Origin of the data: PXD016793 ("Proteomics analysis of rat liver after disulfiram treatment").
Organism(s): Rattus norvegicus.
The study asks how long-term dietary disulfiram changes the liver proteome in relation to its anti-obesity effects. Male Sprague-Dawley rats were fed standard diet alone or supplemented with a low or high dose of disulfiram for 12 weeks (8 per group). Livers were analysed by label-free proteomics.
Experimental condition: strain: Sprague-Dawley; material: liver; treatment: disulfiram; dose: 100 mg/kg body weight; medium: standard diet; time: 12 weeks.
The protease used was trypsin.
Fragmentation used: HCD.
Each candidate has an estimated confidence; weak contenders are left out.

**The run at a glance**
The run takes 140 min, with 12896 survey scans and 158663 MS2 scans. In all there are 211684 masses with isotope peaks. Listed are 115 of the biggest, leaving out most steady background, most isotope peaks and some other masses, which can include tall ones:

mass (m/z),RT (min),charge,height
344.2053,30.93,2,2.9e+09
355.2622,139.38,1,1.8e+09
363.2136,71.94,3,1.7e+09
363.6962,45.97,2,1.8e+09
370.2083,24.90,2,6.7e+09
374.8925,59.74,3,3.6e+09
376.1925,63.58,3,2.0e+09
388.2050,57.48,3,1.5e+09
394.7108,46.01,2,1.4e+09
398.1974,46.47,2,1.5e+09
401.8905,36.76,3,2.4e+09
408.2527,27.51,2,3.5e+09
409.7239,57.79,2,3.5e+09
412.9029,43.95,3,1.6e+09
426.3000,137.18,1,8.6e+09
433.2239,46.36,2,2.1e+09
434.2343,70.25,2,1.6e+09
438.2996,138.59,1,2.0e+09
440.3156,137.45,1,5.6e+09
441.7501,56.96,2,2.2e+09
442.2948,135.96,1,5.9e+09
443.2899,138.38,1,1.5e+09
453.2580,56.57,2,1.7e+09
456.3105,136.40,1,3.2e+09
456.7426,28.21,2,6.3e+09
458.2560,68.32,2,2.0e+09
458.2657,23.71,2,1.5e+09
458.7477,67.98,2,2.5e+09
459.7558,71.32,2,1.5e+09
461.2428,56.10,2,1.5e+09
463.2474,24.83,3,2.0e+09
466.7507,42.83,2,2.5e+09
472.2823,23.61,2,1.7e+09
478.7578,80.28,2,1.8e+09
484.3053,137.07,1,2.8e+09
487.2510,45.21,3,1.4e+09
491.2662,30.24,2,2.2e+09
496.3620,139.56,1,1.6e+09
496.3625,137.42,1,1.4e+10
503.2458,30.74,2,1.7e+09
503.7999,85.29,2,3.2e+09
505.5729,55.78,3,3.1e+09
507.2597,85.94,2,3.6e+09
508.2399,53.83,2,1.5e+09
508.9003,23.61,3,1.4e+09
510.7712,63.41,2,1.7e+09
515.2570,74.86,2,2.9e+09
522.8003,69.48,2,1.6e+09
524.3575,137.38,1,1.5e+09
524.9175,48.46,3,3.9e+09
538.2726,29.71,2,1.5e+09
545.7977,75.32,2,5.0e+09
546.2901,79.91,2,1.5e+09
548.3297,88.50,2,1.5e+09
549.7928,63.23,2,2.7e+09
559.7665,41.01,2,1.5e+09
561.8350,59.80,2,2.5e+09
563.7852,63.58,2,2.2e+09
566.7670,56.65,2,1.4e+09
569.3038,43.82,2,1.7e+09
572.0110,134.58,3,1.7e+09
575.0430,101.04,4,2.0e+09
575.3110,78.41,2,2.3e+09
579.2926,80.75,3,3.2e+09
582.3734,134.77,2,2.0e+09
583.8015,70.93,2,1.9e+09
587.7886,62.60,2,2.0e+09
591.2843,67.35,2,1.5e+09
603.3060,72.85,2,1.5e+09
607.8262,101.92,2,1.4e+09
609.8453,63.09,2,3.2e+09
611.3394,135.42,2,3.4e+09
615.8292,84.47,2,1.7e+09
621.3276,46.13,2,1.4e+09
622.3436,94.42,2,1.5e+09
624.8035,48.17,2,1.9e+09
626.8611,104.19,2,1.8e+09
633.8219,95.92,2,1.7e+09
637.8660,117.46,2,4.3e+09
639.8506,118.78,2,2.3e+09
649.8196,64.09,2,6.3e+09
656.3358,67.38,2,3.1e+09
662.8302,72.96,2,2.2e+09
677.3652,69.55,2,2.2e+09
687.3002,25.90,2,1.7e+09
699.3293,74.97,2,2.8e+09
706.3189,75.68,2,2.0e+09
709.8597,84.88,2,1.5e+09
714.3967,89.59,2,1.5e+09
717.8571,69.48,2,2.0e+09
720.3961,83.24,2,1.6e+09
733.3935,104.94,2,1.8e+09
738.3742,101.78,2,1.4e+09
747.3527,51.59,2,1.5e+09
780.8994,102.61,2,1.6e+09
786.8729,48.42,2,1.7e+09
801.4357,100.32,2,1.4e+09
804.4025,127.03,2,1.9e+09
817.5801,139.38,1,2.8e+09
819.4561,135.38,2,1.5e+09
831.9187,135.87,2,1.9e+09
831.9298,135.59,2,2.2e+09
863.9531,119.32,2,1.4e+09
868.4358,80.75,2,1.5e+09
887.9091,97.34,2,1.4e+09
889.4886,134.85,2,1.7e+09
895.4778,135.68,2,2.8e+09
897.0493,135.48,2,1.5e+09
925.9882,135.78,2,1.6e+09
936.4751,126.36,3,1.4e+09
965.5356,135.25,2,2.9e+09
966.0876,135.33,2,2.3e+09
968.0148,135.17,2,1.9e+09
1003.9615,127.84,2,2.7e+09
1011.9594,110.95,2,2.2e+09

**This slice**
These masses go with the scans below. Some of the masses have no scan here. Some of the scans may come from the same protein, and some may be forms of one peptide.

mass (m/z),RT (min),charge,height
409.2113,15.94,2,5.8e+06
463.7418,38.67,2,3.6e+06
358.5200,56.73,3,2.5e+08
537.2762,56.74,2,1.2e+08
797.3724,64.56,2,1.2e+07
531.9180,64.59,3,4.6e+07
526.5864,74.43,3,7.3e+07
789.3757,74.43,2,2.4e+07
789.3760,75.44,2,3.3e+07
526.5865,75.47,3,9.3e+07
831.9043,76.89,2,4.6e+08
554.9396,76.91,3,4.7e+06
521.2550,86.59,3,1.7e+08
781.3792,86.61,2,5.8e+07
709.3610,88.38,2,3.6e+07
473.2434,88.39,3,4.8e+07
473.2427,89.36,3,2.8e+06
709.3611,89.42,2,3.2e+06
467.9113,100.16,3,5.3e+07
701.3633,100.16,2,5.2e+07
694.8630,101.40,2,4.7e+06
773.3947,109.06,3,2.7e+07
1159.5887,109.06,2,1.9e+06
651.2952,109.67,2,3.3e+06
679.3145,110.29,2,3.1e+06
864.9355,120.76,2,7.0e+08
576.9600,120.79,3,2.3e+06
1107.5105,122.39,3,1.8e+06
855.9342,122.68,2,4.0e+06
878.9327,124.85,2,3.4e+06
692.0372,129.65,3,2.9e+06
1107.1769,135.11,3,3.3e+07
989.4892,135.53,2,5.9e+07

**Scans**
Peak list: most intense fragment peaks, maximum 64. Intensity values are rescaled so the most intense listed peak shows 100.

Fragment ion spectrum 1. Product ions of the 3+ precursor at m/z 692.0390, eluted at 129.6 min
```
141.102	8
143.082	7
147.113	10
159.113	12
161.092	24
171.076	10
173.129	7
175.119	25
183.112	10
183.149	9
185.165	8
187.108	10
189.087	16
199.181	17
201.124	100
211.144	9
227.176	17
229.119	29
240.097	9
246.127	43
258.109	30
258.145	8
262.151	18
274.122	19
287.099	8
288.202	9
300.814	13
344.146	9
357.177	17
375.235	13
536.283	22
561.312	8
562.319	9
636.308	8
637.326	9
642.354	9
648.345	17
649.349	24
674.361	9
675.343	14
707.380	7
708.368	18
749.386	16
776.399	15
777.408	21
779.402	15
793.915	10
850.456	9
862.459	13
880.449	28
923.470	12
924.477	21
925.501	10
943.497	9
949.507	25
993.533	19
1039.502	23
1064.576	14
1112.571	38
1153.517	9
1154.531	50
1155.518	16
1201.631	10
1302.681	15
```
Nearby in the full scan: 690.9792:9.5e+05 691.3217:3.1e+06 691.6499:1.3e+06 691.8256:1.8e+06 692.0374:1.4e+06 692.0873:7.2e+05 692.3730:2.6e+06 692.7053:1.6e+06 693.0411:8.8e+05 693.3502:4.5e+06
Matches:
1. TSSVINAVTHALTAATPYTR: 0.99
Annotated peaks:
m/z 258.109: b3-18
m/z 880.449: y8
m/z 175.119: y1
m/z 161.092: a2
m/z 536.283: y4
m/z 993.533: y9
m/z 708.368: y6
m/z 357.177: b4-18
m/z 648.345: b13^2
m/z 189.087: b2
m/z 779.402: y7
m/z 1302.681: y12
m/z 1064.576: y10
m/z 793.915: y15^2
m/z 171.076: b2-18
m/z 1201.631: y11
m/z 850.456: y16^2
m/z 637.326: y5
m/z 943.497: y18^2

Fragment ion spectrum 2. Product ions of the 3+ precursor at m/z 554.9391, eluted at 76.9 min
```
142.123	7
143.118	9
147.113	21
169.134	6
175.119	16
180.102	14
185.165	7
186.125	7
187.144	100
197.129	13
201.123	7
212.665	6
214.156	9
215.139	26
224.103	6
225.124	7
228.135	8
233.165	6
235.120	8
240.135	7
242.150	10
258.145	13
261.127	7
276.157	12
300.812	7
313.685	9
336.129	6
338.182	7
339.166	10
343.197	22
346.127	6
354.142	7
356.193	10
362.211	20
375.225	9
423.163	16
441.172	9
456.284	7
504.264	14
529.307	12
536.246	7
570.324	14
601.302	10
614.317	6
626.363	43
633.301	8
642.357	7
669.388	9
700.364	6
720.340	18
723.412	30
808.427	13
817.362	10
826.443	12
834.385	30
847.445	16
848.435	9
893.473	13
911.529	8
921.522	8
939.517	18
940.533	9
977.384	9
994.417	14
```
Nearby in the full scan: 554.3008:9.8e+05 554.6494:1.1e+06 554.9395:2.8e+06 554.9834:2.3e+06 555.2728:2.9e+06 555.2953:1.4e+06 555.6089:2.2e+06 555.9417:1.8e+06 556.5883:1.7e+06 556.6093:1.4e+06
Matches:
1. TIQLNVC[+57.0215]NSEEVEK: 0.99
Annotated peaks:
m/z 187.144: a2
m/z 834.385: y7
m/z 215.139: b2
m/z 343.197: b3
m/z 147.113: y1
m/z 720.340: y6
m/z 570.324: b5
m/z 504.264: y4
m/z 994.417: y8
m/z 197.129: b2-18
m/z 258.145: y2-18
m/z 276.157: y2
m/z 242.150: IQ internal
m/z 817.362: y7-17
m/z 356.193: QLN internal
m/z 375.225: y3
m/z 214.156: IQ-28 internal
m/z 669.388: b6
m/z 977.384: y8-17
m/z 633.301: y5
m/z 228.135: LN internal
m/z 456.284: b4
m/z 346.127: SEE internal

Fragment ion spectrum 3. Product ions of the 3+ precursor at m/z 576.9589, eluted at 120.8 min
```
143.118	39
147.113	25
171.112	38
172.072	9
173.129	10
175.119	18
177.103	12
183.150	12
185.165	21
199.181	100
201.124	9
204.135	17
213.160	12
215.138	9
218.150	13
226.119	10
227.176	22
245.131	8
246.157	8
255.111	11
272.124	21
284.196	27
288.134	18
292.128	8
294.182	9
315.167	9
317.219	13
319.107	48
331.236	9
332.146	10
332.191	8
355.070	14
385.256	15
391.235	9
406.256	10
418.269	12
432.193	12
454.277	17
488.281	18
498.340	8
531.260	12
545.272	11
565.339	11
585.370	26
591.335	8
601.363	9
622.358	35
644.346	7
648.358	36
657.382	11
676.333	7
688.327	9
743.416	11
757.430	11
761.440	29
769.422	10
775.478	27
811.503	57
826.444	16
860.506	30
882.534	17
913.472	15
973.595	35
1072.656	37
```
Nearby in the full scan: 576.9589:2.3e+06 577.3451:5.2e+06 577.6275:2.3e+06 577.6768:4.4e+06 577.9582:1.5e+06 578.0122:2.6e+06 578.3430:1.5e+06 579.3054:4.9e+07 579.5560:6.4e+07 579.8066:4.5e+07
Matches:
1. AVLVTGC[+57.0215]DSGFGFSLAK: 0.99
Annotated peaks:
m/z 319.107: TGC[+57.0215] internal
m/z 143.118: a2
m/z 171.112: b2
m/z 622.358: y6
m/z 284.196: b3
m/z 147.113: y1
m/z 826.444: y8
m/z 913.472: y9
m/z 218.150: y2
m/z 418.269: y4
m/z 565.339: y5
m/z 769.422: y7
m/z 331.236: y3
m/z 201.124: y2-17
m/z 292.128: SGF internal
Likely co-fragmented peptide: LLGNM[+15.9949]IVIVLGHHLGK (3+, m/z 577.34): y2 204.135, b2 227.176, y3 317.219, y4 454.277, b5 545.272, y5 591.335, y6 648.358, b7 757.430, y7 761.440, y8 860.506, y9 973.595, y10 1072.656

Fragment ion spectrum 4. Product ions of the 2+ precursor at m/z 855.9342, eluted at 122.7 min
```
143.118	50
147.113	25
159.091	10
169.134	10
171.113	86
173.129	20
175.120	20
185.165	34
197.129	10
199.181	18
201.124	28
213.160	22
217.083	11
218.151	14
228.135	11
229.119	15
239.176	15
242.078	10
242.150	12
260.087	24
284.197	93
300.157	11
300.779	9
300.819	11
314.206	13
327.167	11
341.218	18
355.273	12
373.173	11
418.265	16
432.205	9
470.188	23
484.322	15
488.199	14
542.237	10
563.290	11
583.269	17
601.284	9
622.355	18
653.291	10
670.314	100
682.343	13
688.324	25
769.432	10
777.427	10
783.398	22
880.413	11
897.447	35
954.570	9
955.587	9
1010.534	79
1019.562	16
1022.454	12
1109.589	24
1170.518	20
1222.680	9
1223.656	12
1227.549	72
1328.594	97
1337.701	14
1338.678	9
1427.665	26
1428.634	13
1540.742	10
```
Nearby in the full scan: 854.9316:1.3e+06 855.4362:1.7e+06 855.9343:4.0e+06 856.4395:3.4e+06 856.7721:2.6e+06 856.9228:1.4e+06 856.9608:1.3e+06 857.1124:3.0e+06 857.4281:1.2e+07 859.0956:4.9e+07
Against scan 3, the neutral mass is about 18.00 Da lighter. Shared peaks include that scan's b2, b3, y1, y2, y4, y6 and y7.
Matches:
1. AVLVTGC[+57.0215]D[-18.0106]SGFGFSLAK: 0.60
2. AVLVTGC[+57.0215]DS[-18.0106]GFGFSLAK: 0.25
Too few site-determining ions to place the modification firmly.
Annotated peaks, assuming the first:
m/z 1328.594: y13
m/z 284.197: b3
m/z 171.113: b2
m/z 1227.549: y12
m/z 143.118: a2
m/z 185.165: VL-28 internal
m/z 201.124: y2-17
m/z 1427.665: y14
m/z 147.113: y1
m/z 213.160: VL internal
m/z 1170.518: y11
m/z 622.355: y6
m/z 418.265: y4
m/z 218.151: y2
m/z 314.206: y3-17
m/z 242.078: D[-18.0106]SG internal
m/z 1540.742: y15
m/z 769.432: y7

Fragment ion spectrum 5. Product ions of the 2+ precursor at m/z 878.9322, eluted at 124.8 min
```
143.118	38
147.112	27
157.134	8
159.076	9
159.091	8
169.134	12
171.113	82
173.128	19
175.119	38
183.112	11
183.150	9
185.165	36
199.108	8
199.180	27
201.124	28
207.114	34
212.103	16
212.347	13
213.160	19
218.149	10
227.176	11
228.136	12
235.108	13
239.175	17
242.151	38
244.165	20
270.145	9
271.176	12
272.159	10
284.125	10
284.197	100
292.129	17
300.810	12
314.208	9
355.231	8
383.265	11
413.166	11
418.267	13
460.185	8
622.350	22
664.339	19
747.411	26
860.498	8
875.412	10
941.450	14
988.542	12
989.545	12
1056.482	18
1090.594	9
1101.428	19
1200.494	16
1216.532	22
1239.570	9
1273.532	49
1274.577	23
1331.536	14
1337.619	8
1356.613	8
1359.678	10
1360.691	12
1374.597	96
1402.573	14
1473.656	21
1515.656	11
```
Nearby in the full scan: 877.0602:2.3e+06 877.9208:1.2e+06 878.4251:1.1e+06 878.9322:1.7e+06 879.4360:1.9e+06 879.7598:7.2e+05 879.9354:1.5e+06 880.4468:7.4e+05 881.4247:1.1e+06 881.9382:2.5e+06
Relative to scan 3, this peptide measures about 27.99 Da heavier. The peaks in common include scan 3's b2, b3, y1, y2, y4 and y6.
Matches:
1. AVLVTGC[+57.0215]DS[+27.9949]GFGFSLAK: 0.85
2. other: 0.15
Annotated peaks:
m/z 284.197: b3
m/z 1374.597: y13
m/z 171.113: b2
m/z 1273.532: y12
m/z 143.118: a2
m/z 185.165: VL-28 internal
m/z 207.114: FS-28 internal
m/z 201.124: y2-17
m/z 147.112: y1
m/z 1216.532: y11
m/z 622.350: y6
m/z 1473.656: y14
m/z 213.160: VL internal
m/z 1056.482: y10
m/z 292.129: GFS internal
m/z 235.108: FS internal
m/z 418.267: y4
m/z 383.265: b4
m/z 218.149: y2
m/z 272.159: SLA internal
m/z 159.076: TG internal
m/z 314.208: y3-17

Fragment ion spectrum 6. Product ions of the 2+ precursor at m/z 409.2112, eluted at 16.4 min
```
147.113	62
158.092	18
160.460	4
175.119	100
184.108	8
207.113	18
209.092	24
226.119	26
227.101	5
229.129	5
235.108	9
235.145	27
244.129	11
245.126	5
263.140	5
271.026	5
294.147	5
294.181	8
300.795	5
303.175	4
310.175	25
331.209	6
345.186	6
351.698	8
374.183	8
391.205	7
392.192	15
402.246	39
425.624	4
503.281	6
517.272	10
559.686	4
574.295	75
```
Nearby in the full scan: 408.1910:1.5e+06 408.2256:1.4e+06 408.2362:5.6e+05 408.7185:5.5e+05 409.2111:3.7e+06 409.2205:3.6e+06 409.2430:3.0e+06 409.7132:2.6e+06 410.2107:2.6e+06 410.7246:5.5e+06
Matches:
1. DKGDAGVR: 0.99
Annotated peaks:
m/z 175.119: y1
m/z 574.295: y6
m/z 402.246: y4
m/z 226.119: b2-18
m/z 158.092: y1-17
m/z 244.129: b2
m/z 517.272: y5
m/z 235.108: b5-18^2
m/z 351.698: y7^2
m/z 331.209: y3
m/z 227.101: b2-17

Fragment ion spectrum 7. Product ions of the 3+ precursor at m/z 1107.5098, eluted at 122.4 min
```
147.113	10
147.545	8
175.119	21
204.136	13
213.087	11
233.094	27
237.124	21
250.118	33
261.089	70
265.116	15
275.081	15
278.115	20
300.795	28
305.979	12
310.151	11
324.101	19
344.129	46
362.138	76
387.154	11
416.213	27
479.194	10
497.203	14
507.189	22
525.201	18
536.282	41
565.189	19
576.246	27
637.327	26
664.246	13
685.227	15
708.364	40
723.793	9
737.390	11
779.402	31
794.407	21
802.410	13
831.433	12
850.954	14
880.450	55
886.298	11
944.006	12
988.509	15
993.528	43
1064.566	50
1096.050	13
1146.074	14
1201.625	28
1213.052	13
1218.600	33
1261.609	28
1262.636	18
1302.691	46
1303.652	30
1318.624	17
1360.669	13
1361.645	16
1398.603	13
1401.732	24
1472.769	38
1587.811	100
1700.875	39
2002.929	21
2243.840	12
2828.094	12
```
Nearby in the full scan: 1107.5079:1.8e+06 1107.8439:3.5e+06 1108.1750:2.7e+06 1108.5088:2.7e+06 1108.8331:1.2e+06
Against scan 1, this peptide measures about 1246.41 Da heavier. Shared peaks include scan 1's y5, y6, y7, y8, y9, y10, y11 and y12.
Matches:
1. METYC[+57.0215]NSGSTDTSSVIN[+0.9840]AVTHALTAATPYTR: 0.98
Annotated peaks:
m/z 1587.811: y15
m/z 362.138: b3
m/z 261.089: b2
m/z 880.450: y8
m/z 1064.566: y10
m/z 1302.691: y12
m/z 344.129: b3-18
m/z 993.528: y9
m/z 536.282: y4
m/z 708.364: y6
m/z 1700.875: y16
m/z 1472.769: y14
m/z 779.402: y7
m/z 1201.625: y11
m/z 1261.609: y25^2
m/z 233.094: a2
m/z 637.327: y5
m/z 1401.732: y13
m/z 507.189: b4-18
m/z 175.119: y1
m/z 237.124: TY-28 internal
m/z 794.407: y15^2
m/z 324.101: YC[+57.0215] internal
m/z 525.201: b4
m/z 1318.624: y26^2
m/z 265.116: TY internal
m/z 275.081: C[+57.0215]N internal
m/z 685.227: b5
m/z 850.954: y16^2
m/z 497.203: a4
m/z 1146.074: y22^2
m/z 944.006: y18^2
m/z 886.298: b7
m/z 310.151: THA internal

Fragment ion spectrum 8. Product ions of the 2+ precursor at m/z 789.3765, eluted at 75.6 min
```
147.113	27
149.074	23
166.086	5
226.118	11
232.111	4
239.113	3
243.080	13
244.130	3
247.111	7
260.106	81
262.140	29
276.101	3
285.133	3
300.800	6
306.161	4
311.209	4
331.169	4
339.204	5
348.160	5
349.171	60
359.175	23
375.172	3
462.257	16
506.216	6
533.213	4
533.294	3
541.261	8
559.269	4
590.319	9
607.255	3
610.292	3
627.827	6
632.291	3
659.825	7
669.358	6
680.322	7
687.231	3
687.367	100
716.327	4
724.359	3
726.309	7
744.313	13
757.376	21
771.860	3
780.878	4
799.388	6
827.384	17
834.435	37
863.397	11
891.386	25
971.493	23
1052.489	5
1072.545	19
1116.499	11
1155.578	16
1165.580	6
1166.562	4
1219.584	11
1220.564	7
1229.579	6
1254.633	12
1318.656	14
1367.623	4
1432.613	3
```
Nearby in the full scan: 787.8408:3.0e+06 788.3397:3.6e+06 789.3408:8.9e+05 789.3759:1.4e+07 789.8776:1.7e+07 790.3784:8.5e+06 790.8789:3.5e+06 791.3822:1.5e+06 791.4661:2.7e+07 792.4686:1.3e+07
Matches:
1. MQVM[+15.9949]THFPGAISDK: 0.99
Annotated peaks:
m/z 687.367: y7
m/z 260.106: b2
m/z 349.171: y3
m/z 834.435: y8
m/z 262.140: y2
m/z 147.113: y1
m/z 891.386: b7
m/z 359.175: b3
m/z 971.493: y9
m/z 757.376: precursor-64^2
m/z 1072.545: y10
m/z 827.384: b7-64
m/z 462.257: y4
m/z 1155.578: y11-64
m/z 1318.656: y12
m/z 744.313: b6
m/z 243.080: b2-17
m/z 226.118: PGA internal
m/z 1116.499: b10
m/z 1219.584: y11
m/z 590.319: y6
m/z 541.261: PGAISD internal
m/z 659.825: y12^2
m/z 680.322: b6-64
m/z 247.111: VM[+15.9949] internal
m/z 726.309: b6-18
m/z 1165.580: b11-64
m/z 1229.579: b11
m/z 669.358: y7-18
m/z 627.827: y12-64^2
m/z 339.204: PGAI internal
m/z 348.160: VM[+15.9949]T internal
m/z 716.327: b13^2
m/z 232.111: a2
m/z 533.294: y5
m/z 607.255: b5
m/z 375.172: QVM[+15.9949] internal
m/z 239.113: TH internal
m/z 244.130: y2-18
m/z 610.292: y11^2
m/z 285.133: HF internal

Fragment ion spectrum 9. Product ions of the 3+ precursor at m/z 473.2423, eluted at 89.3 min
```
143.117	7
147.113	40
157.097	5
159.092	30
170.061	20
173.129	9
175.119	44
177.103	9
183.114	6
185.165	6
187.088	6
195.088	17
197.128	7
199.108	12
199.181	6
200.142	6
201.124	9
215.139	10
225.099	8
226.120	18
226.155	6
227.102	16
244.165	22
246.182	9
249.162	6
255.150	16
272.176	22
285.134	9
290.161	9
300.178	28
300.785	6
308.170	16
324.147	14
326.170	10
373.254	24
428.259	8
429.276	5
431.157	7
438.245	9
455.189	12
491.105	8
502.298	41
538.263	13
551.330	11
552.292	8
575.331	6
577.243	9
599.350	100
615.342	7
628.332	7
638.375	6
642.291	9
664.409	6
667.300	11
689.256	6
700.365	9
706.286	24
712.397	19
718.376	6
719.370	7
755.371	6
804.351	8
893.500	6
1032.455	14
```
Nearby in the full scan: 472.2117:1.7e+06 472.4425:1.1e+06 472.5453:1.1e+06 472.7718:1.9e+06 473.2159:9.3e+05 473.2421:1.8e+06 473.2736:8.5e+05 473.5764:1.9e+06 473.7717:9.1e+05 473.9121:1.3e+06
Matches:
1. KM[+15.9949]WDELPEVVR: 0.99
Annotated peaks:
m/z 599.350: y5
m/z 175.119: y1
m/z 502.298: y4
m/z 159.092: Imm-W
m/z 300.178: y5^2
m/z 373.254: y3
m/z 706.286: b5
m/z 326.170: PEV internal
m/z 642.291: b5-64
m/z 577.243: b4
m/z 431.157: WDE internal
m/z 689.256: b5-17
m/z 755.371: b6-64

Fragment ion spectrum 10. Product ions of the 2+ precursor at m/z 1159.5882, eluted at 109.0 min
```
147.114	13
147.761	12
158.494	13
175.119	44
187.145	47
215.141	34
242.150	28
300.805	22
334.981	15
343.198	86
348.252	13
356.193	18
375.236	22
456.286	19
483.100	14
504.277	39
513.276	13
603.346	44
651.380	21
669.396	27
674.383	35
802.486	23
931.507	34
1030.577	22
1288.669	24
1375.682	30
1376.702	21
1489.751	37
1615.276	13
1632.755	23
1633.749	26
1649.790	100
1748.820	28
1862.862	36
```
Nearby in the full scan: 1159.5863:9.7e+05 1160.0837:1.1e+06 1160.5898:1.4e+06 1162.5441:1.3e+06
Against scan 2, this peptide measures about 655.37 Da heavier. Recurring here: that scan's b2, b3, b4 and b6. Moved by the same mass: scan 2's y1 to 802.486 (y7 here), y2 to 931.507 (y8 here), y3 to 1030.577 (y9 here), y5 to 1288.669 (y11 here), y6 to 1375.682 (y12 here).
Matches:
1. TIQLNVC[+57.0215]NSEEVEKAVETVR: 0.99
Annotated peaks:
m/z 1649.790: y14
m/z 343.198: b3
m/z 187.145: a2
m/z 175.119: y1
m/z 603.346: y5
m/z 504.277: y4
m/z 1489.751: y13
m/z 1862.862: y16
m/z 674.383: y6
m/z 215.141: b2
m/z 931.507: y8
m/z 1375.682: y12
m/z 1748.820: y15
m/z 242.150: IQ internal
m/z 669.396: b6
m/z 1633.749: y14-17 M+1
m/z 1288.669: y11
m/z 802.486: y7
m/z 1632.755: y14-17
m/z 375.236: y3
m/z 1030.577: y9
m/z 651.380: b6-18
m/z 456.286: b4
m/z 356.193: QLN internal

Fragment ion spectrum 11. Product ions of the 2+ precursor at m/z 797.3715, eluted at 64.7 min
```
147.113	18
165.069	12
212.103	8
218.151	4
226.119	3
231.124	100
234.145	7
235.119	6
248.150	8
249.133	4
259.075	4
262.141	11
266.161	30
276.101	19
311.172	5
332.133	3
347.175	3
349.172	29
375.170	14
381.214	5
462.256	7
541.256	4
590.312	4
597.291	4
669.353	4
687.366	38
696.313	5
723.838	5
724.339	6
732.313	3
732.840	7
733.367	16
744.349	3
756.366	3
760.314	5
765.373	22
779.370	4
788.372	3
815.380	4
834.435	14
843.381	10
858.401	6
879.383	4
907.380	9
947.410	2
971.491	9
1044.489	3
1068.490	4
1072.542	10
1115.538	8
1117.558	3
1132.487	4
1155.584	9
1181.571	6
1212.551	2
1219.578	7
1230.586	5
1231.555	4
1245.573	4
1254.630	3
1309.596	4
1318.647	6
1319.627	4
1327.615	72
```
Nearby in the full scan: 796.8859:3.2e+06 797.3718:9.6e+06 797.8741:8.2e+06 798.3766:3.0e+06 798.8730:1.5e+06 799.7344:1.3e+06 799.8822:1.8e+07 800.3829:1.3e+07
Against scan 8, the neutral mass is about 15.99 Da heavier. Recurring here: scan 8's y4, y6, y7, y8, y9, y10, y11 and y12. Moved by the same mass: scan 8's b2 to 276.101, b3 to 375.170, b6 to 760.314, b7 to 907.380, b10 to 1132.487.
Matches:
1. M[+15.9949]QVM[+15.9949]THFPGAISDK: 0.99
Annotated peaks:
m/z 687.366: y7
m/z 349.172: y3
m/z 765.373: precursor-64^2
m/z 276.101: b2
m/z 147.113: y1
m/z 834.435: y8
m/z 375.170: b3
m/z 262.141: y2
m/z 843.381: b7-64
m/z 1072.542: y10
m/z 907.380: b7
m/z 1155.584: y11-64
m/z 971.491: y9
m/z 212.103: b2-64
m/z 462.256: y4
m/z 1219.578: y11
m/z 1318.647: y12
m/z 1181.571: b11-64
m/z 311.172: b3-64
m/z 760.314: b6
m/z 696.313: b6-64
m/z 1132.487: b10
m/z 590.312: y6
m/z 259.075: b2-17
m/z 1068.490: b10-64
m/z 669.353: y7-18
m/z 879.383: a7
m/z 1245.573: b11
m/z 226.119: PGA internal
m/z 347.175: a3
m/z 788.372: precursor-18^2
m/z 732.313: a6
Likely co-fragmented peptide: KHPDASVNFSEFSK (2+, m/z 796.89): y2 234.145, b2 266.161, y3 381.214, y5 597.291, y7 858.401, y10 1115.538, y12 1327.615

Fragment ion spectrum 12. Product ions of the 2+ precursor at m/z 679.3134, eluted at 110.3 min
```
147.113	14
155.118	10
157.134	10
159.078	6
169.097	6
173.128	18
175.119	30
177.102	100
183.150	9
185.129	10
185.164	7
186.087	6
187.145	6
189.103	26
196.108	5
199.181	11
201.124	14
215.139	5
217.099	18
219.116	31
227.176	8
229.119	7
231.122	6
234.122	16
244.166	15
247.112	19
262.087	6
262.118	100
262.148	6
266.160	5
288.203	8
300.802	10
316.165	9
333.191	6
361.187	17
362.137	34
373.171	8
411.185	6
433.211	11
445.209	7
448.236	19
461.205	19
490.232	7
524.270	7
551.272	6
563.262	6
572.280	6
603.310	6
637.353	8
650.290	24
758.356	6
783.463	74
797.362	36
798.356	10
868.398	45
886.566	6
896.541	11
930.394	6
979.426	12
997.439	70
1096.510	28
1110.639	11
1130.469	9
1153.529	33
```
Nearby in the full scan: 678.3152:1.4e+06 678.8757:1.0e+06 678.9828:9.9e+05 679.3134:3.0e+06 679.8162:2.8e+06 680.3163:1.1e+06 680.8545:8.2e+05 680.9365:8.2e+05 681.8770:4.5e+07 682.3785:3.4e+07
Matches:
1. [+57.0215]-FGVEAFSDC[+57.0215]LR: 0.90
Annotated peaks:
m/z 177.102: a1
m/z 262.118: b2
m/z 997.439: y8
m/z 868.398: y7
m/z 797.362: y6
m/z 1153.529: y10
m/z 175.119: y1
m/z 1096.510: y9
m/z 650.290: y5
m/z 448.236: y3
m/z 361.187: b3
m/z 234.122: a2
m/z 201.124: VE-28 internal
m/z 979.426: y8-18
m/z 288.203: y2
m/z 229.119: VE internal
m/z 490.232: b4
m/z 563.262: y4
m/z 333.191: a3

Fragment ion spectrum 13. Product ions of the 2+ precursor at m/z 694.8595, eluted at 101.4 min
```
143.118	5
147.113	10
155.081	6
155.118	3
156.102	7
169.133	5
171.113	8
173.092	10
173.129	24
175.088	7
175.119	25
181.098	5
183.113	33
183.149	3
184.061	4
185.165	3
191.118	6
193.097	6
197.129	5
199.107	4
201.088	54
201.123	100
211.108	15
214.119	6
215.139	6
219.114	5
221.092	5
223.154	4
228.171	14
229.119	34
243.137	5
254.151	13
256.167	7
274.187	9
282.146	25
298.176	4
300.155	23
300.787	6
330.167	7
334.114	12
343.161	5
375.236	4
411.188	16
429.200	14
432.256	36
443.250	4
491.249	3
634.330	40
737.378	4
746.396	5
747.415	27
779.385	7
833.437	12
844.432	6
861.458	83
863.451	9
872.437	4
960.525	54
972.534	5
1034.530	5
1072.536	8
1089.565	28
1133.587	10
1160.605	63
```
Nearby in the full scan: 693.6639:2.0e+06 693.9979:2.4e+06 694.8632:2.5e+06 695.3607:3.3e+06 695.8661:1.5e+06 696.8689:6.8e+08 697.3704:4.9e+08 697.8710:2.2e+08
Matches:
1. EVAEVNLW[+15.9949]GTVR: 0.90
Annotated peaks:
m/z 201.123: a2
m/z 861.458: y7
m/z 1160.605: y10
m/z 201.088: AE internal
m/z 960.525: y8
m/z 634.330: y5
m/z 432.256: y4
m/z 229.119: b2
m/z 1089.565: y9
m/z 747.415: y6
m/z 282.146: b3-18
m/z 175.119: y1
m/z 300.155: b3
m/z 411.188: b4-18
m/z 211.108: b2-18
m/z 429.200: b4
m/z 173.092: AE-28 internal
m/z 274.187: y2
m/z 171.113: VA internal
m/z 1072.536: y9-17
m/z 214.119: VN internal
m/z 844.432: y7-17
m/z 143.118: VA-28 internal
m/z 343.161: EVN internal
m/z 375.236: y3
m/z 737.378: b7-18

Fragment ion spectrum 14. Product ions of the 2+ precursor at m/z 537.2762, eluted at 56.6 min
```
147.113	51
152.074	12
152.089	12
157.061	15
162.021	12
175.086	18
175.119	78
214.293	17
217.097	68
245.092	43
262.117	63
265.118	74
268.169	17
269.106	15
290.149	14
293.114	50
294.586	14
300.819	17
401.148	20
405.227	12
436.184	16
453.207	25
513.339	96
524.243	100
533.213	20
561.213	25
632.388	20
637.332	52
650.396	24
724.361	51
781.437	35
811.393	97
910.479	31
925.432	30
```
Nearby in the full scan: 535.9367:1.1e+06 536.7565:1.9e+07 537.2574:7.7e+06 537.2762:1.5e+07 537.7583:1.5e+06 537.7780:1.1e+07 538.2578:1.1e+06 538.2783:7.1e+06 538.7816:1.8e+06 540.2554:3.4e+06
Matches:
1. YEMHPLGVK: 0.99
Annotated peaks:
m/z 513.339: y5
m/z 265.118: a2
m/z 147.113: y1
m/z 293.114: b2
m/z 781.437: y7
m/z 910.479: y8
m/z 561.213: b4
m/z 650.396: y6
m/z 405.227: HPLG internal

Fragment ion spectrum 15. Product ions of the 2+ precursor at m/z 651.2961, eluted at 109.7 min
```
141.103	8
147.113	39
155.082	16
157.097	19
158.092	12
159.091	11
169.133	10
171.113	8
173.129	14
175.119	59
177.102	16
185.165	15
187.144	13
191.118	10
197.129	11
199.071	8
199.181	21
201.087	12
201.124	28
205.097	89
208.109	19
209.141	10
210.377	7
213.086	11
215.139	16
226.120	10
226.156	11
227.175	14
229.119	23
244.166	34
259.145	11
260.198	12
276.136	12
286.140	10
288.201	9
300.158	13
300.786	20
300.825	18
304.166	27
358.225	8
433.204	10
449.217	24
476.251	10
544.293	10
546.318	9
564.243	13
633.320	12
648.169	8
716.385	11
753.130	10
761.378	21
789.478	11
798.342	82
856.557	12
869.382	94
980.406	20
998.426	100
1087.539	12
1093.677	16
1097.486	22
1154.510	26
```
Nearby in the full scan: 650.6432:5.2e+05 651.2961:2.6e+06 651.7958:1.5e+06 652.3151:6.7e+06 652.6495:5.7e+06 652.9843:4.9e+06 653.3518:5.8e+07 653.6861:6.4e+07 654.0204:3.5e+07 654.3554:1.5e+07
Matches: none found

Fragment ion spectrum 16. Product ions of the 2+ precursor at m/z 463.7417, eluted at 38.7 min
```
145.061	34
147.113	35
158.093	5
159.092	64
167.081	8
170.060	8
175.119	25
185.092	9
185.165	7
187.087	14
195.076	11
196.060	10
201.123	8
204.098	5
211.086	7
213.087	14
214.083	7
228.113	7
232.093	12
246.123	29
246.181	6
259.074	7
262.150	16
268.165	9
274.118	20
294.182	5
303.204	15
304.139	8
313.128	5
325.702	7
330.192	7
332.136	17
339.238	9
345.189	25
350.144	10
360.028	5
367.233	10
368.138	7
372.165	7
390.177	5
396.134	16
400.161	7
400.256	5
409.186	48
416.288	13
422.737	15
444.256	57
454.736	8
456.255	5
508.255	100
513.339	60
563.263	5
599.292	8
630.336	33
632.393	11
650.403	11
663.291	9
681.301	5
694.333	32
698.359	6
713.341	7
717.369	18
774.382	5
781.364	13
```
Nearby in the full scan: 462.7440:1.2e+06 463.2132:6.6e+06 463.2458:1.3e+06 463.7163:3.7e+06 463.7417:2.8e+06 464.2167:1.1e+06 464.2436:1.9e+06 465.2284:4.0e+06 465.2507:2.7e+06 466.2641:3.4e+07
Against scan 14, the neutral mass is about 147.07 Da lighter. Shared peaks include scan 14's y1, y5 and y6.
Matches:
1. EM[+15.9949]HPLGVK: 0.99
Annotated peaks:
m/z 513.339: y5
m/z 147.113: y1
m/z 396.134: b3-18
m/z 303.204: y3
m/z 213.087: b2-64
m/z 416.288: y4
m/z 650.403: y6
m/z 350.144: b3-64
m/z 663.291: b6-18
m/z 454.736: precursor-18^2
m/z 325.702: y6^2
m/z 259.074: b2-18
m/z 246.181: y2
m/z 681.301: b6

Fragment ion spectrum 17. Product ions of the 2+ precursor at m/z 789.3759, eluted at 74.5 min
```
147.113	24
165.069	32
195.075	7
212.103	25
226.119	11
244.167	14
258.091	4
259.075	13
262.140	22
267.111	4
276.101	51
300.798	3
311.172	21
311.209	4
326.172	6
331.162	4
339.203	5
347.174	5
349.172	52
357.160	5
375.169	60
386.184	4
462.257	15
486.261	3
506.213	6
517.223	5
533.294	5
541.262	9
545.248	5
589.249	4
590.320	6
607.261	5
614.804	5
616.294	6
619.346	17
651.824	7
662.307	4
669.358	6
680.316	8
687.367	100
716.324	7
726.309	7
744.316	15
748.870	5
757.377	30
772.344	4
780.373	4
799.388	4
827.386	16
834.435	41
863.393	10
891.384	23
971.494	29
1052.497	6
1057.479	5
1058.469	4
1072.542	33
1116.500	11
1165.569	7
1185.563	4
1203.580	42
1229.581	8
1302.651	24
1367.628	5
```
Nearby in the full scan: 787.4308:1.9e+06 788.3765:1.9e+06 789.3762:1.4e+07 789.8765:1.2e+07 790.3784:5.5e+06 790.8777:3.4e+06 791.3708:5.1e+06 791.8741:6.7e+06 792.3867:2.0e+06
Same precursor as scan 8. A modification may sit on another residue here, which would move the fragments between the two sites. The peaks in common include that scan's y3, y4, y5, y6, y7, y8, y9 and y10.
Matches:
1. M[+15.9949]QVMTHFPGAISDK: 0.99
Annotated peaks:
m/z 687.367: y7
m/z 375.169: b3
m/z 349.172: y3
m/z 276.101: b2
m/z 1203.580: y11
m/z 834.435: y8
m/z 1072.542: y10
m/z 757.377: precursor-64^2
m/z 971.494: y9
m/z 212.103: b2-64
m/z 147.113: y1
m/z 1302.651: y12
m/z 891.384: b7
m/z 262.140: y2
m/z 311.172: b3-64
m/z 827.386: b7-64
m/z 462.257: y4
m/z 744.316: b6
m/z 259.075: b2-17
m/z 1116.500: b10
m/z 226.119: PGA internal
m/z 863.393: a7
m/z 541.262: PGAISD internal
m/z 1229.581: b11
m/z 680.316: b6-64
m/z 716.324: b13^2
m/z 726.309: b6-18
m/z 651.824: y12^2
m/z 590.320: y6
m/z 1052.497: b10-64
m/z 506.213: b4
m/z 669.358: y7-18
m/z 607.261: b5
m/z 339.203: PGAI internal
m/z 517.223: MTHF internal
m/z 347.174: a3
m/z 533.294: y5
m/z 357.160: b3-18
m/z 1185.563: y11-18
m/z 331.162: y3-18
m/z 386.184: THF internal
m/z 780.373: precursor-18^2
m/z 258.091: b2-18
m/z 589.249: b5-18

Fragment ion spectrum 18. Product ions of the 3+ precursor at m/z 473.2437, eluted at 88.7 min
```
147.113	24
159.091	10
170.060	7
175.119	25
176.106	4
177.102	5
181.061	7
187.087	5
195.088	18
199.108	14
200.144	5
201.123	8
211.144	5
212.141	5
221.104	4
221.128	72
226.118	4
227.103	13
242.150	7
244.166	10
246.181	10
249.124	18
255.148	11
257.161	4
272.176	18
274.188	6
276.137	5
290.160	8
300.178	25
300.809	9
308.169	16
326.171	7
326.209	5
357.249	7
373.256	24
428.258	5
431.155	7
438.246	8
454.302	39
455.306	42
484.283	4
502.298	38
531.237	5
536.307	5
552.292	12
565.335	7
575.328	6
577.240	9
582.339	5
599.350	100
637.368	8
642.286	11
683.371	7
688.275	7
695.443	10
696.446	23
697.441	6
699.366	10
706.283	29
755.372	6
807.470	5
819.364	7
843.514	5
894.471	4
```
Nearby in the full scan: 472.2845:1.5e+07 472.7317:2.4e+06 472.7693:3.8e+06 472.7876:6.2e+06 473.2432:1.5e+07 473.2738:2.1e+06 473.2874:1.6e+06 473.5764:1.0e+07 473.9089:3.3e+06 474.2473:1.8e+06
The same precursor as scan 9. Shared peaks include that scan's b4, b5, y1, y3, y4, y5 and y5^2.
Matches:
1. KM[+15.9949]WDELPEVVR: 0.99
Annotated peaks:
m/z 599.350: y5
m/z 502.298: y4
m/z 706.283: b5
m/z 175.119: y1
m/z 300.178: y5^2
m/z 373.256: y3
m/z 642.286: b5-64
m/z 159.091: Imm-W
m/z 577.240: b4
m/z 819.364: b6
m/z 688.275: b5-18
m/z 326.171: PEV internal
m/z 431.155: WDE internal
m/z 274.188: y2
m/z 755.372: b6-64
m/z 276.137: b2
m/z 212.141: b2-64
m/z 484.283: y4-18
m/z 257.161: y2-17
Likely co-fragmented peptide: HGIPFFVK (2+, m/z 472.77): y1 147.113, b2 195.088, y2 246.181, b3 308.169, b5 552.292, y5 637.368, y7 807.470

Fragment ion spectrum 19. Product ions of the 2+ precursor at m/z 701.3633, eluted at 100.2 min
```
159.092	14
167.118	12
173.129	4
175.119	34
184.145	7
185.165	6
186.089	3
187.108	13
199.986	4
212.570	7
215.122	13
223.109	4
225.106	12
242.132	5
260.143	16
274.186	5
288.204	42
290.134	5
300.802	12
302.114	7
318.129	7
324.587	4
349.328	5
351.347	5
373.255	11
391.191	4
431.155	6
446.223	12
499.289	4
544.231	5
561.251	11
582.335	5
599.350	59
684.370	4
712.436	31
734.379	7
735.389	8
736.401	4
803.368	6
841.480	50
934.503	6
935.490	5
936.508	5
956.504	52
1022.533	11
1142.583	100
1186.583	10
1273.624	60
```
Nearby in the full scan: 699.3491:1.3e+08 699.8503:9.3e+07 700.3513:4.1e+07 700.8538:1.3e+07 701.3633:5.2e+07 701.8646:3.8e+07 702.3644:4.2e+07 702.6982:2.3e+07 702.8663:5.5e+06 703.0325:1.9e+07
Against scan 9, this peptide measures about 15.99 Da lighter. Recurring here: scan 9's y1, y3 and y5. Moved by the same mass: that scan's b4 to 561.251.
Matches:
1. KMWDELPEVVR: 0.99
Annotated peaks:
m/z 1142.583: y9
m/z 1273.624: y10
m/z 599.350: y5
m/z 956.504: y8
m/z 841.480: y7
m/z 175.119: y1
m/z 712.436: y6
m/z 260.143: b2
m/z 159.092: Imm-W
m/z 446.223: b3
m/z 561.251: b4
m/z 373.255: y3
m/z 318.129: MW internal
m/z 302.114: WD internal
m/z 431.155: WDE internal
m/z 803.368: b6
m/z 290.134: MW-28 internal
m/z 242.132: b2-18
m/z 274.186: y2

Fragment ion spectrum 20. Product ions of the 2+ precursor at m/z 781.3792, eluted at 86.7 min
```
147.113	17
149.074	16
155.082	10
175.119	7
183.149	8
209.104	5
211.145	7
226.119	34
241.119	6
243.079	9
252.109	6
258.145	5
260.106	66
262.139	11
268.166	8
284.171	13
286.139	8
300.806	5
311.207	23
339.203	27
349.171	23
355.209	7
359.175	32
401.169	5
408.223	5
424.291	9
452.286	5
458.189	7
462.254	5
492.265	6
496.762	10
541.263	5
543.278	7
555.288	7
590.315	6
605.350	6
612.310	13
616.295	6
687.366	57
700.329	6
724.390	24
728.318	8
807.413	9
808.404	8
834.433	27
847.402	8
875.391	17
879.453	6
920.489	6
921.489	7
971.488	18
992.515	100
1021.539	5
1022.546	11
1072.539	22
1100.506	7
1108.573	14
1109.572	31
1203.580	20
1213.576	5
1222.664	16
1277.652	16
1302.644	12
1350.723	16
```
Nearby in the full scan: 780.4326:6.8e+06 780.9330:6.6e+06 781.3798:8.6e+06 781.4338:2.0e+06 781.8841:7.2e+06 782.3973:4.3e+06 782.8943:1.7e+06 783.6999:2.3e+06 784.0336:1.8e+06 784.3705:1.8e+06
Relative to scan 17, the neutral mass is about 15.99 Da lighter. The peaks in common include scan 17's y4, y6, y7, y8, y9, y10, y11 and y12. Moved by the same mass: scan 17's b2 to 260.106, b3 to 359.175, b6 to 728.318, b7 to 875.391, b10 to 1100.506.
Matches:
1. MQVMTHFPGAISDK: 0.99
Annotated peaks:
m/z 260.106: b2
m/z 687.366: y7
m/z 226.119: PGA internal
m/z 359.175: b3
m/z 834.433: y8
m/z 339.203: PGAI internal
m/z 349.171: y3
m/z 1072.539: y10
m/z 1203.580: y11
m/z 971.488: y9
m/z 875.391: b7
m/z 147.113: y1
m/z 1302.644: y12
m/z 262.139: y2
m/z 243.079: b2-17
m/z 728.318: b6
m/z 1100.506: b10
m/z 590.315: y6
m/z 700.329: a6
m/z 462.254: y4
m/z 1213.576: b11
m/z 541.263: PGAISD internal

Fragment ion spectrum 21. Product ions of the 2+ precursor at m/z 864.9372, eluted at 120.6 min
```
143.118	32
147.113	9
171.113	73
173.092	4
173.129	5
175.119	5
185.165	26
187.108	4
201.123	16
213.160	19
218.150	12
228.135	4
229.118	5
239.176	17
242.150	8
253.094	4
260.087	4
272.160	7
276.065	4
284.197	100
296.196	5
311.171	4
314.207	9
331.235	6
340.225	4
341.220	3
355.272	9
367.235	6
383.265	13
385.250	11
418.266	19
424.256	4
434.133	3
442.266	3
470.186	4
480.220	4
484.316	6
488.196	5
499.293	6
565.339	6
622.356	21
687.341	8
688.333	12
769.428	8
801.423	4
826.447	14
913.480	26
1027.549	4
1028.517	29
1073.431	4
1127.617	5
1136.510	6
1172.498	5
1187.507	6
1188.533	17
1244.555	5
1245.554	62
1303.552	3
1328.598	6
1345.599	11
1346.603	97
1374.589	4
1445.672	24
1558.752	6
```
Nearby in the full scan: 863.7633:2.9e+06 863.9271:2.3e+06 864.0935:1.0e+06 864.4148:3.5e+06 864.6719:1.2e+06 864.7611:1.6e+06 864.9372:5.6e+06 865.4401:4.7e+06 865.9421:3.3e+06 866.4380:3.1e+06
Same neutral mass as scan 3, at another charge and at about the same time. Shared peaks include that scan's y2, y3, y4, y5, y6, y7, y8 and y9.
Matches:
1. AVLVTGC[+57.0215]DSGFGFSLAK: 0.99
Annotated peaks:
m/z 284.197: b3
m/z 1346.603: y13
m/z 171.113: b2
m/z 1245.554: y12
m/z 143.118: a2
m/z 185.165: VL-28 internal
m/z 913.480: y9
m/z 1445.672: y14
m/z 622.356: y6
m/z 213.160: VL internal
m/z 418.266: y4
m/z 1188.533: y11
m/z 201.123: y2-17
m/z 826.447: y8
m/z 383.265: b4
m/z 218.150: y2
m/z 147.113: y1
m/z 314.207: y3-17
m/z 355.272: a4
m/z 769.428: y7
m/z 272.160: SLA internal
m/z 1558.752: y15
m/z 331.235: y3
m/z 1328.598: y13-18
m/z 565.339: y5
m/z 484.316: b5
m/z 276.065: C[+57.0215]D internal
m/z 434.133: TGC[+57.0215]D internal
Likely co-fragmented peptide: DGSIDLVINLPNNNTK (2+, m/z 863.95): b3 260.087, b5 488.196, y6 687.341, y9 1027.549

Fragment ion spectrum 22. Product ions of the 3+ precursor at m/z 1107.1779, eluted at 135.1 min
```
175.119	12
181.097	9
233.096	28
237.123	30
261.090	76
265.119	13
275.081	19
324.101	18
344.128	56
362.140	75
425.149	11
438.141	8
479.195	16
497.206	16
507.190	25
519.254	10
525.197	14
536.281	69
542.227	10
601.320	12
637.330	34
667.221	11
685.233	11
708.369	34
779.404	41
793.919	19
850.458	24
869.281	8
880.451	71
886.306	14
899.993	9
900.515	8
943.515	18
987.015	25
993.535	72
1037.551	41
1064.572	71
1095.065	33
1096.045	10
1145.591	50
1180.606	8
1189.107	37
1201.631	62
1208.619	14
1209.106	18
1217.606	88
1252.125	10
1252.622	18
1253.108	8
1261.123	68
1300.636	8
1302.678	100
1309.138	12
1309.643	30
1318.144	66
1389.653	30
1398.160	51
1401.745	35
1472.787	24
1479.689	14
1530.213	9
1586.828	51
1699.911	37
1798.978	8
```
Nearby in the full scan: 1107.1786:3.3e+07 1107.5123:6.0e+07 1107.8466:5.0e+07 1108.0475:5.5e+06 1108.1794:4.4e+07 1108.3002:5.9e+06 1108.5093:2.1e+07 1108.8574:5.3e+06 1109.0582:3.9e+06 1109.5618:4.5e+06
Relative to scan 7, the neutral mass is about 1.00 Da lighter. Recurring here: that scan's y7, y8, y9, y10, y11, y12, y13 and y14. Shifted by that mass, divided by the ion's charge: that scan's y15 to 1586.828, y15^2 to 793.919, y16 to 1699.911, y16^2 to 850.458, y18^2 to 943.515.
Matches:
1. METYC[+57.0215]NSGSTDTSSVINAVTHALTAATPYTR: 0.99
Annotated peaks:
m/z 1302.678: y12
m/z 1217.606: y24^2
m/z 261.090: b2
m/z 362.140: b3
m/z 993.535: y9
m/z 1064.572: y10
m/z 880.451: y8
m/z 536.281: y4
m/z 1261.123: y25^2
m/z 1318.144: y26^2
m/z 1201.631: y11
m/z 344.128: b3-18
m/z 1586.828: y15
m/z 1398.160: y27^2
m/z 1145.591: y22^2
m/z 779.404: y7
m/z 1037.551: y20^2
m/z 1189.107: y23^2
m/z 1699.911: y16
m/z 1401.745: y13
m/z 637.330: y5
m/z 708.369: y6
m/z 1095.065: y21^2
m/z 1309.643: y26-17^2
m/z 237.123: TY-28 internal
m/z 1389.653: y27-17^2
m/z 233.096: a2
m/z 507.190: b4-18
m/z 987.015: y19^2
m/z 850.458: y16^2
m/z 1472.787: y14
m/z 793.919: y15^2
m/z 275.081: C[+57.0215]N internal
m/z 1252.622: y25-17^2
m/z 1209.106: y24-17^2
m/z 324.101: YC[+57.0215] internal
m/z 943.515: y18^2
m/z 497.206: a4
m/z 525.197: b4
m/z 1479.689: y28^2
m/z 1208.619: y24-18^2
m/z 886.306: b7
m/z 265.119: TY internal
m/z 601.320: y11^2
m/z 1309.138: y26-18^2
m/z 175.119: y1
m/z 425.149: TYC[+57.0215] internal
m/z 667.221: b5-18
m/z 685.233: b5
m/z 1252.125: y25-18^2
m/z 519.254: y4-17
m/z 899.993: y17^2
m/z 1530.213: y29^2
m/z 869.281: b7-17
m/z 1798.978: y17
m/z 438.141: YC[+57.0215]N internal

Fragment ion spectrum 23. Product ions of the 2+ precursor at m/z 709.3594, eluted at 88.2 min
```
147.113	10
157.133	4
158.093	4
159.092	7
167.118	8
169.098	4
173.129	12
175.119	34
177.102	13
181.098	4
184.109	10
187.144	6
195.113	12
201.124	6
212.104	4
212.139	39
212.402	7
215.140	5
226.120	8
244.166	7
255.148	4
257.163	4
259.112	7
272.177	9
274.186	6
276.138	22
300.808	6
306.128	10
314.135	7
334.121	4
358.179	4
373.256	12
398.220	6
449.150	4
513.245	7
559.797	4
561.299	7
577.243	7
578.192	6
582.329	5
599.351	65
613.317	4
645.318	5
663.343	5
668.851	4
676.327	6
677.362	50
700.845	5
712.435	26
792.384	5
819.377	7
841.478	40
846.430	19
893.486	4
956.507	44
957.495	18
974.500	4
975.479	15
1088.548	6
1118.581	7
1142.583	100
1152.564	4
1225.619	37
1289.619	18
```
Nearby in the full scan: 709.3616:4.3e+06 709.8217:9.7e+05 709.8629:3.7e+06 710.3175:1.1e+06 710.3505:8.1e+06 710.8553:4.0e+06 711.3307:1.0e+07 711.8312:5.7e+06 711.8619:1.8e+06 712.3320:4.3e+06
Same neutral mass as scan 9, in a different charge state. The peaks in common include that scan's b4, y1, y3 and y5.
Matches:
1. KM[+15.9949]WDELPEVVR: 0.99
Annotated peaks:
m/z 1142.583: y9
m/z 599.351: y5
m/z 677.362: precursor-64^2
m/z 956.507: y8
m/z 841.478: y7
m/z 212.139: b2-64
m/z 1225.619: y10-64
m/z 175.119: y1
m/z 712.435: y6
m/z 276.138: b2
m/z 1289.619: y10
m/z 373.256: y3
m/z 306.128: M[+15.9949]W-28 internal
m/z 259.112: b2-17
m/z 159.092: Imm-W
m/z 577.243: b4
m/z 819.377: b6
m/z 513.245: b4-64
m/z 274.186: y2
m/z 398.220: b3-64
m/z 578.192: M[+15.9949]WDE internal
m/z 700.845: precursor-17^2
m/z 582.329: y5-17
m/z 645.318: y10^2
m/z 334.121: M[+15.9949]W internal
m/z 158.093: y1-17
m/z 257.163: y2-17
m/z 613.317: y10-64^2
m/z 449.150: M[+15.9949]WD internal

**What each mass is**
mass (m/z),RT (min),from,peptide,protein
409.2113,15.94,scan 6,DKGDAGVR,Bdh1
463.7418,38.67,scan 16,EM[+15.9949]HPLGVK,Bdh1
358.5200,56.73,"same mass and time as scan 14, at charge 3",YEMHPLGVK,Bdh1
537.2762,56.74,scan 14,YEMHPLGVK,Bdh1
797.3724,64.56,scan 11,M[+15.9949]QVM[+15.9949]THFPGAISDK,Bdh1
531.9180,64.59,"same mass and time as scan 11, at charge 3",M[+15.9949]QVM[+15.9949]THFPGAISDK,Bdh1
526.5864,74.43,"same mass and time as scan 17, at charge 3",M[+15.9949]QVMTHFPGAISDK,Bdh1
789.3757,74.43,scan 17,M[+15.9949]QVMTHFPGAISDK,Bdh1
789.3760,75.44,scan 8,MQVM[+15.9949]THFPGAISDK,Bdh1
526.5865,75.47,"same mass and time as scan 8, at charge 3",MQVM[+15.9949]THFPGAISDK,Bdh1
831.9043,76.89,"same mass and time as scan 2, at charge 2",TIQLNVC[+57.0215]NSEEVEK,Bdh1
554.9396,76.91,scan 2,TIQLNVC[+57.0215]NSEEVEK,Bdh1
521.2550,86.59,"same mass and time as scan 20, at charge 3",MQVMTHFPGAISDK,Bdh1
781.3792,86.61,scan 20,MQVMTHFPGAISDK,Bdh1
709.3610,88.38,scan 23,KM[+15.9949]WDELPEVVR,Bdh1
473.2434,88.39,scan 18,KM[+15.9949]WDELPEVVR,Bdh1
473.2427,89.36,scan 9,KM[+15.9949]WDELPEVVR,Bdh1
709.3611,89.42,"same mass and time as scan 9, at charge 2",KM[+15.9949]WDELPEVVR,Bdh1
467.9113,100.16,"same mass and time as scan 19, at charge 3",KMWDELPEVVR,Bdh1
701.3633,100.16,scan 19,KMWDELPEVVR,Bdh1
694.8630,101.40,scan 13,EVAEVNLW[+15.9949]GTVR,Bdh1
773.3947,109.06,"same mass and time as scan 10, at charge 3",TIQLNVC[+57.0215]NSEEVEKAVETVR,Bdh1
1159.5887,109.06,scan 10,TIQLNVC[+57.0215]NSEEVEKAVETVR,Bdh1
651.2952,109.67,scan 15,unassigned,-
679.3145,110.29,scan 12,[+57.0215]-FGVEAFSDC[+57.0215]LR,Bdh1
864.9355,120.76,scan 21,AVLVTGC[+57.0215]DSGFGFSLAK,Bdh1
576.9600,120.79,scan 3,AVLVTGC[+57.0215]DSGFGFSLAK,Bdh1
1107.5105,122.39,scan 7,METYC[+57.0215]NSGSTDTSSVIN[+0.9840]AVTHALTAATPYTR,Bdh1
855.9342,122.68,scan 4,AVLVTGC[+57.0215]D[-18.0106]SGFGFSLAK (site uncertain),Bdh1
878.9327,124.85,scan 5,AVLVTGC[+57.0215]DS[+27.9949]GFGFSLAK,Bdh1
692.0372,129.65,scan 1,TSSVINAVTHALTAATPYTR,Bdh1
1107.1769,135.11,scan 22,METYC[+57.0215]NSGSTDTSSVINAVTHALTAATPYTR,Bdh1
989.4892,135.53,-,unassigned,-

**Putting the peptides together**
- Scans 1, 2, 3, 4, 5, 6, 7, 8, 9, 10, 11, 12, 13, 14, 16, 17, 18, 19, 20, 21, 22 and 23: 12 peptides of D-beta-hydroxybutyrate dehydrogenase, mitochondrial (Bdh1, P29147). These scans cover residues 57-73, 90-97, 109-128, 163-174, 213-232, 259-269, 284-314 and 326-339 of its 343 residues.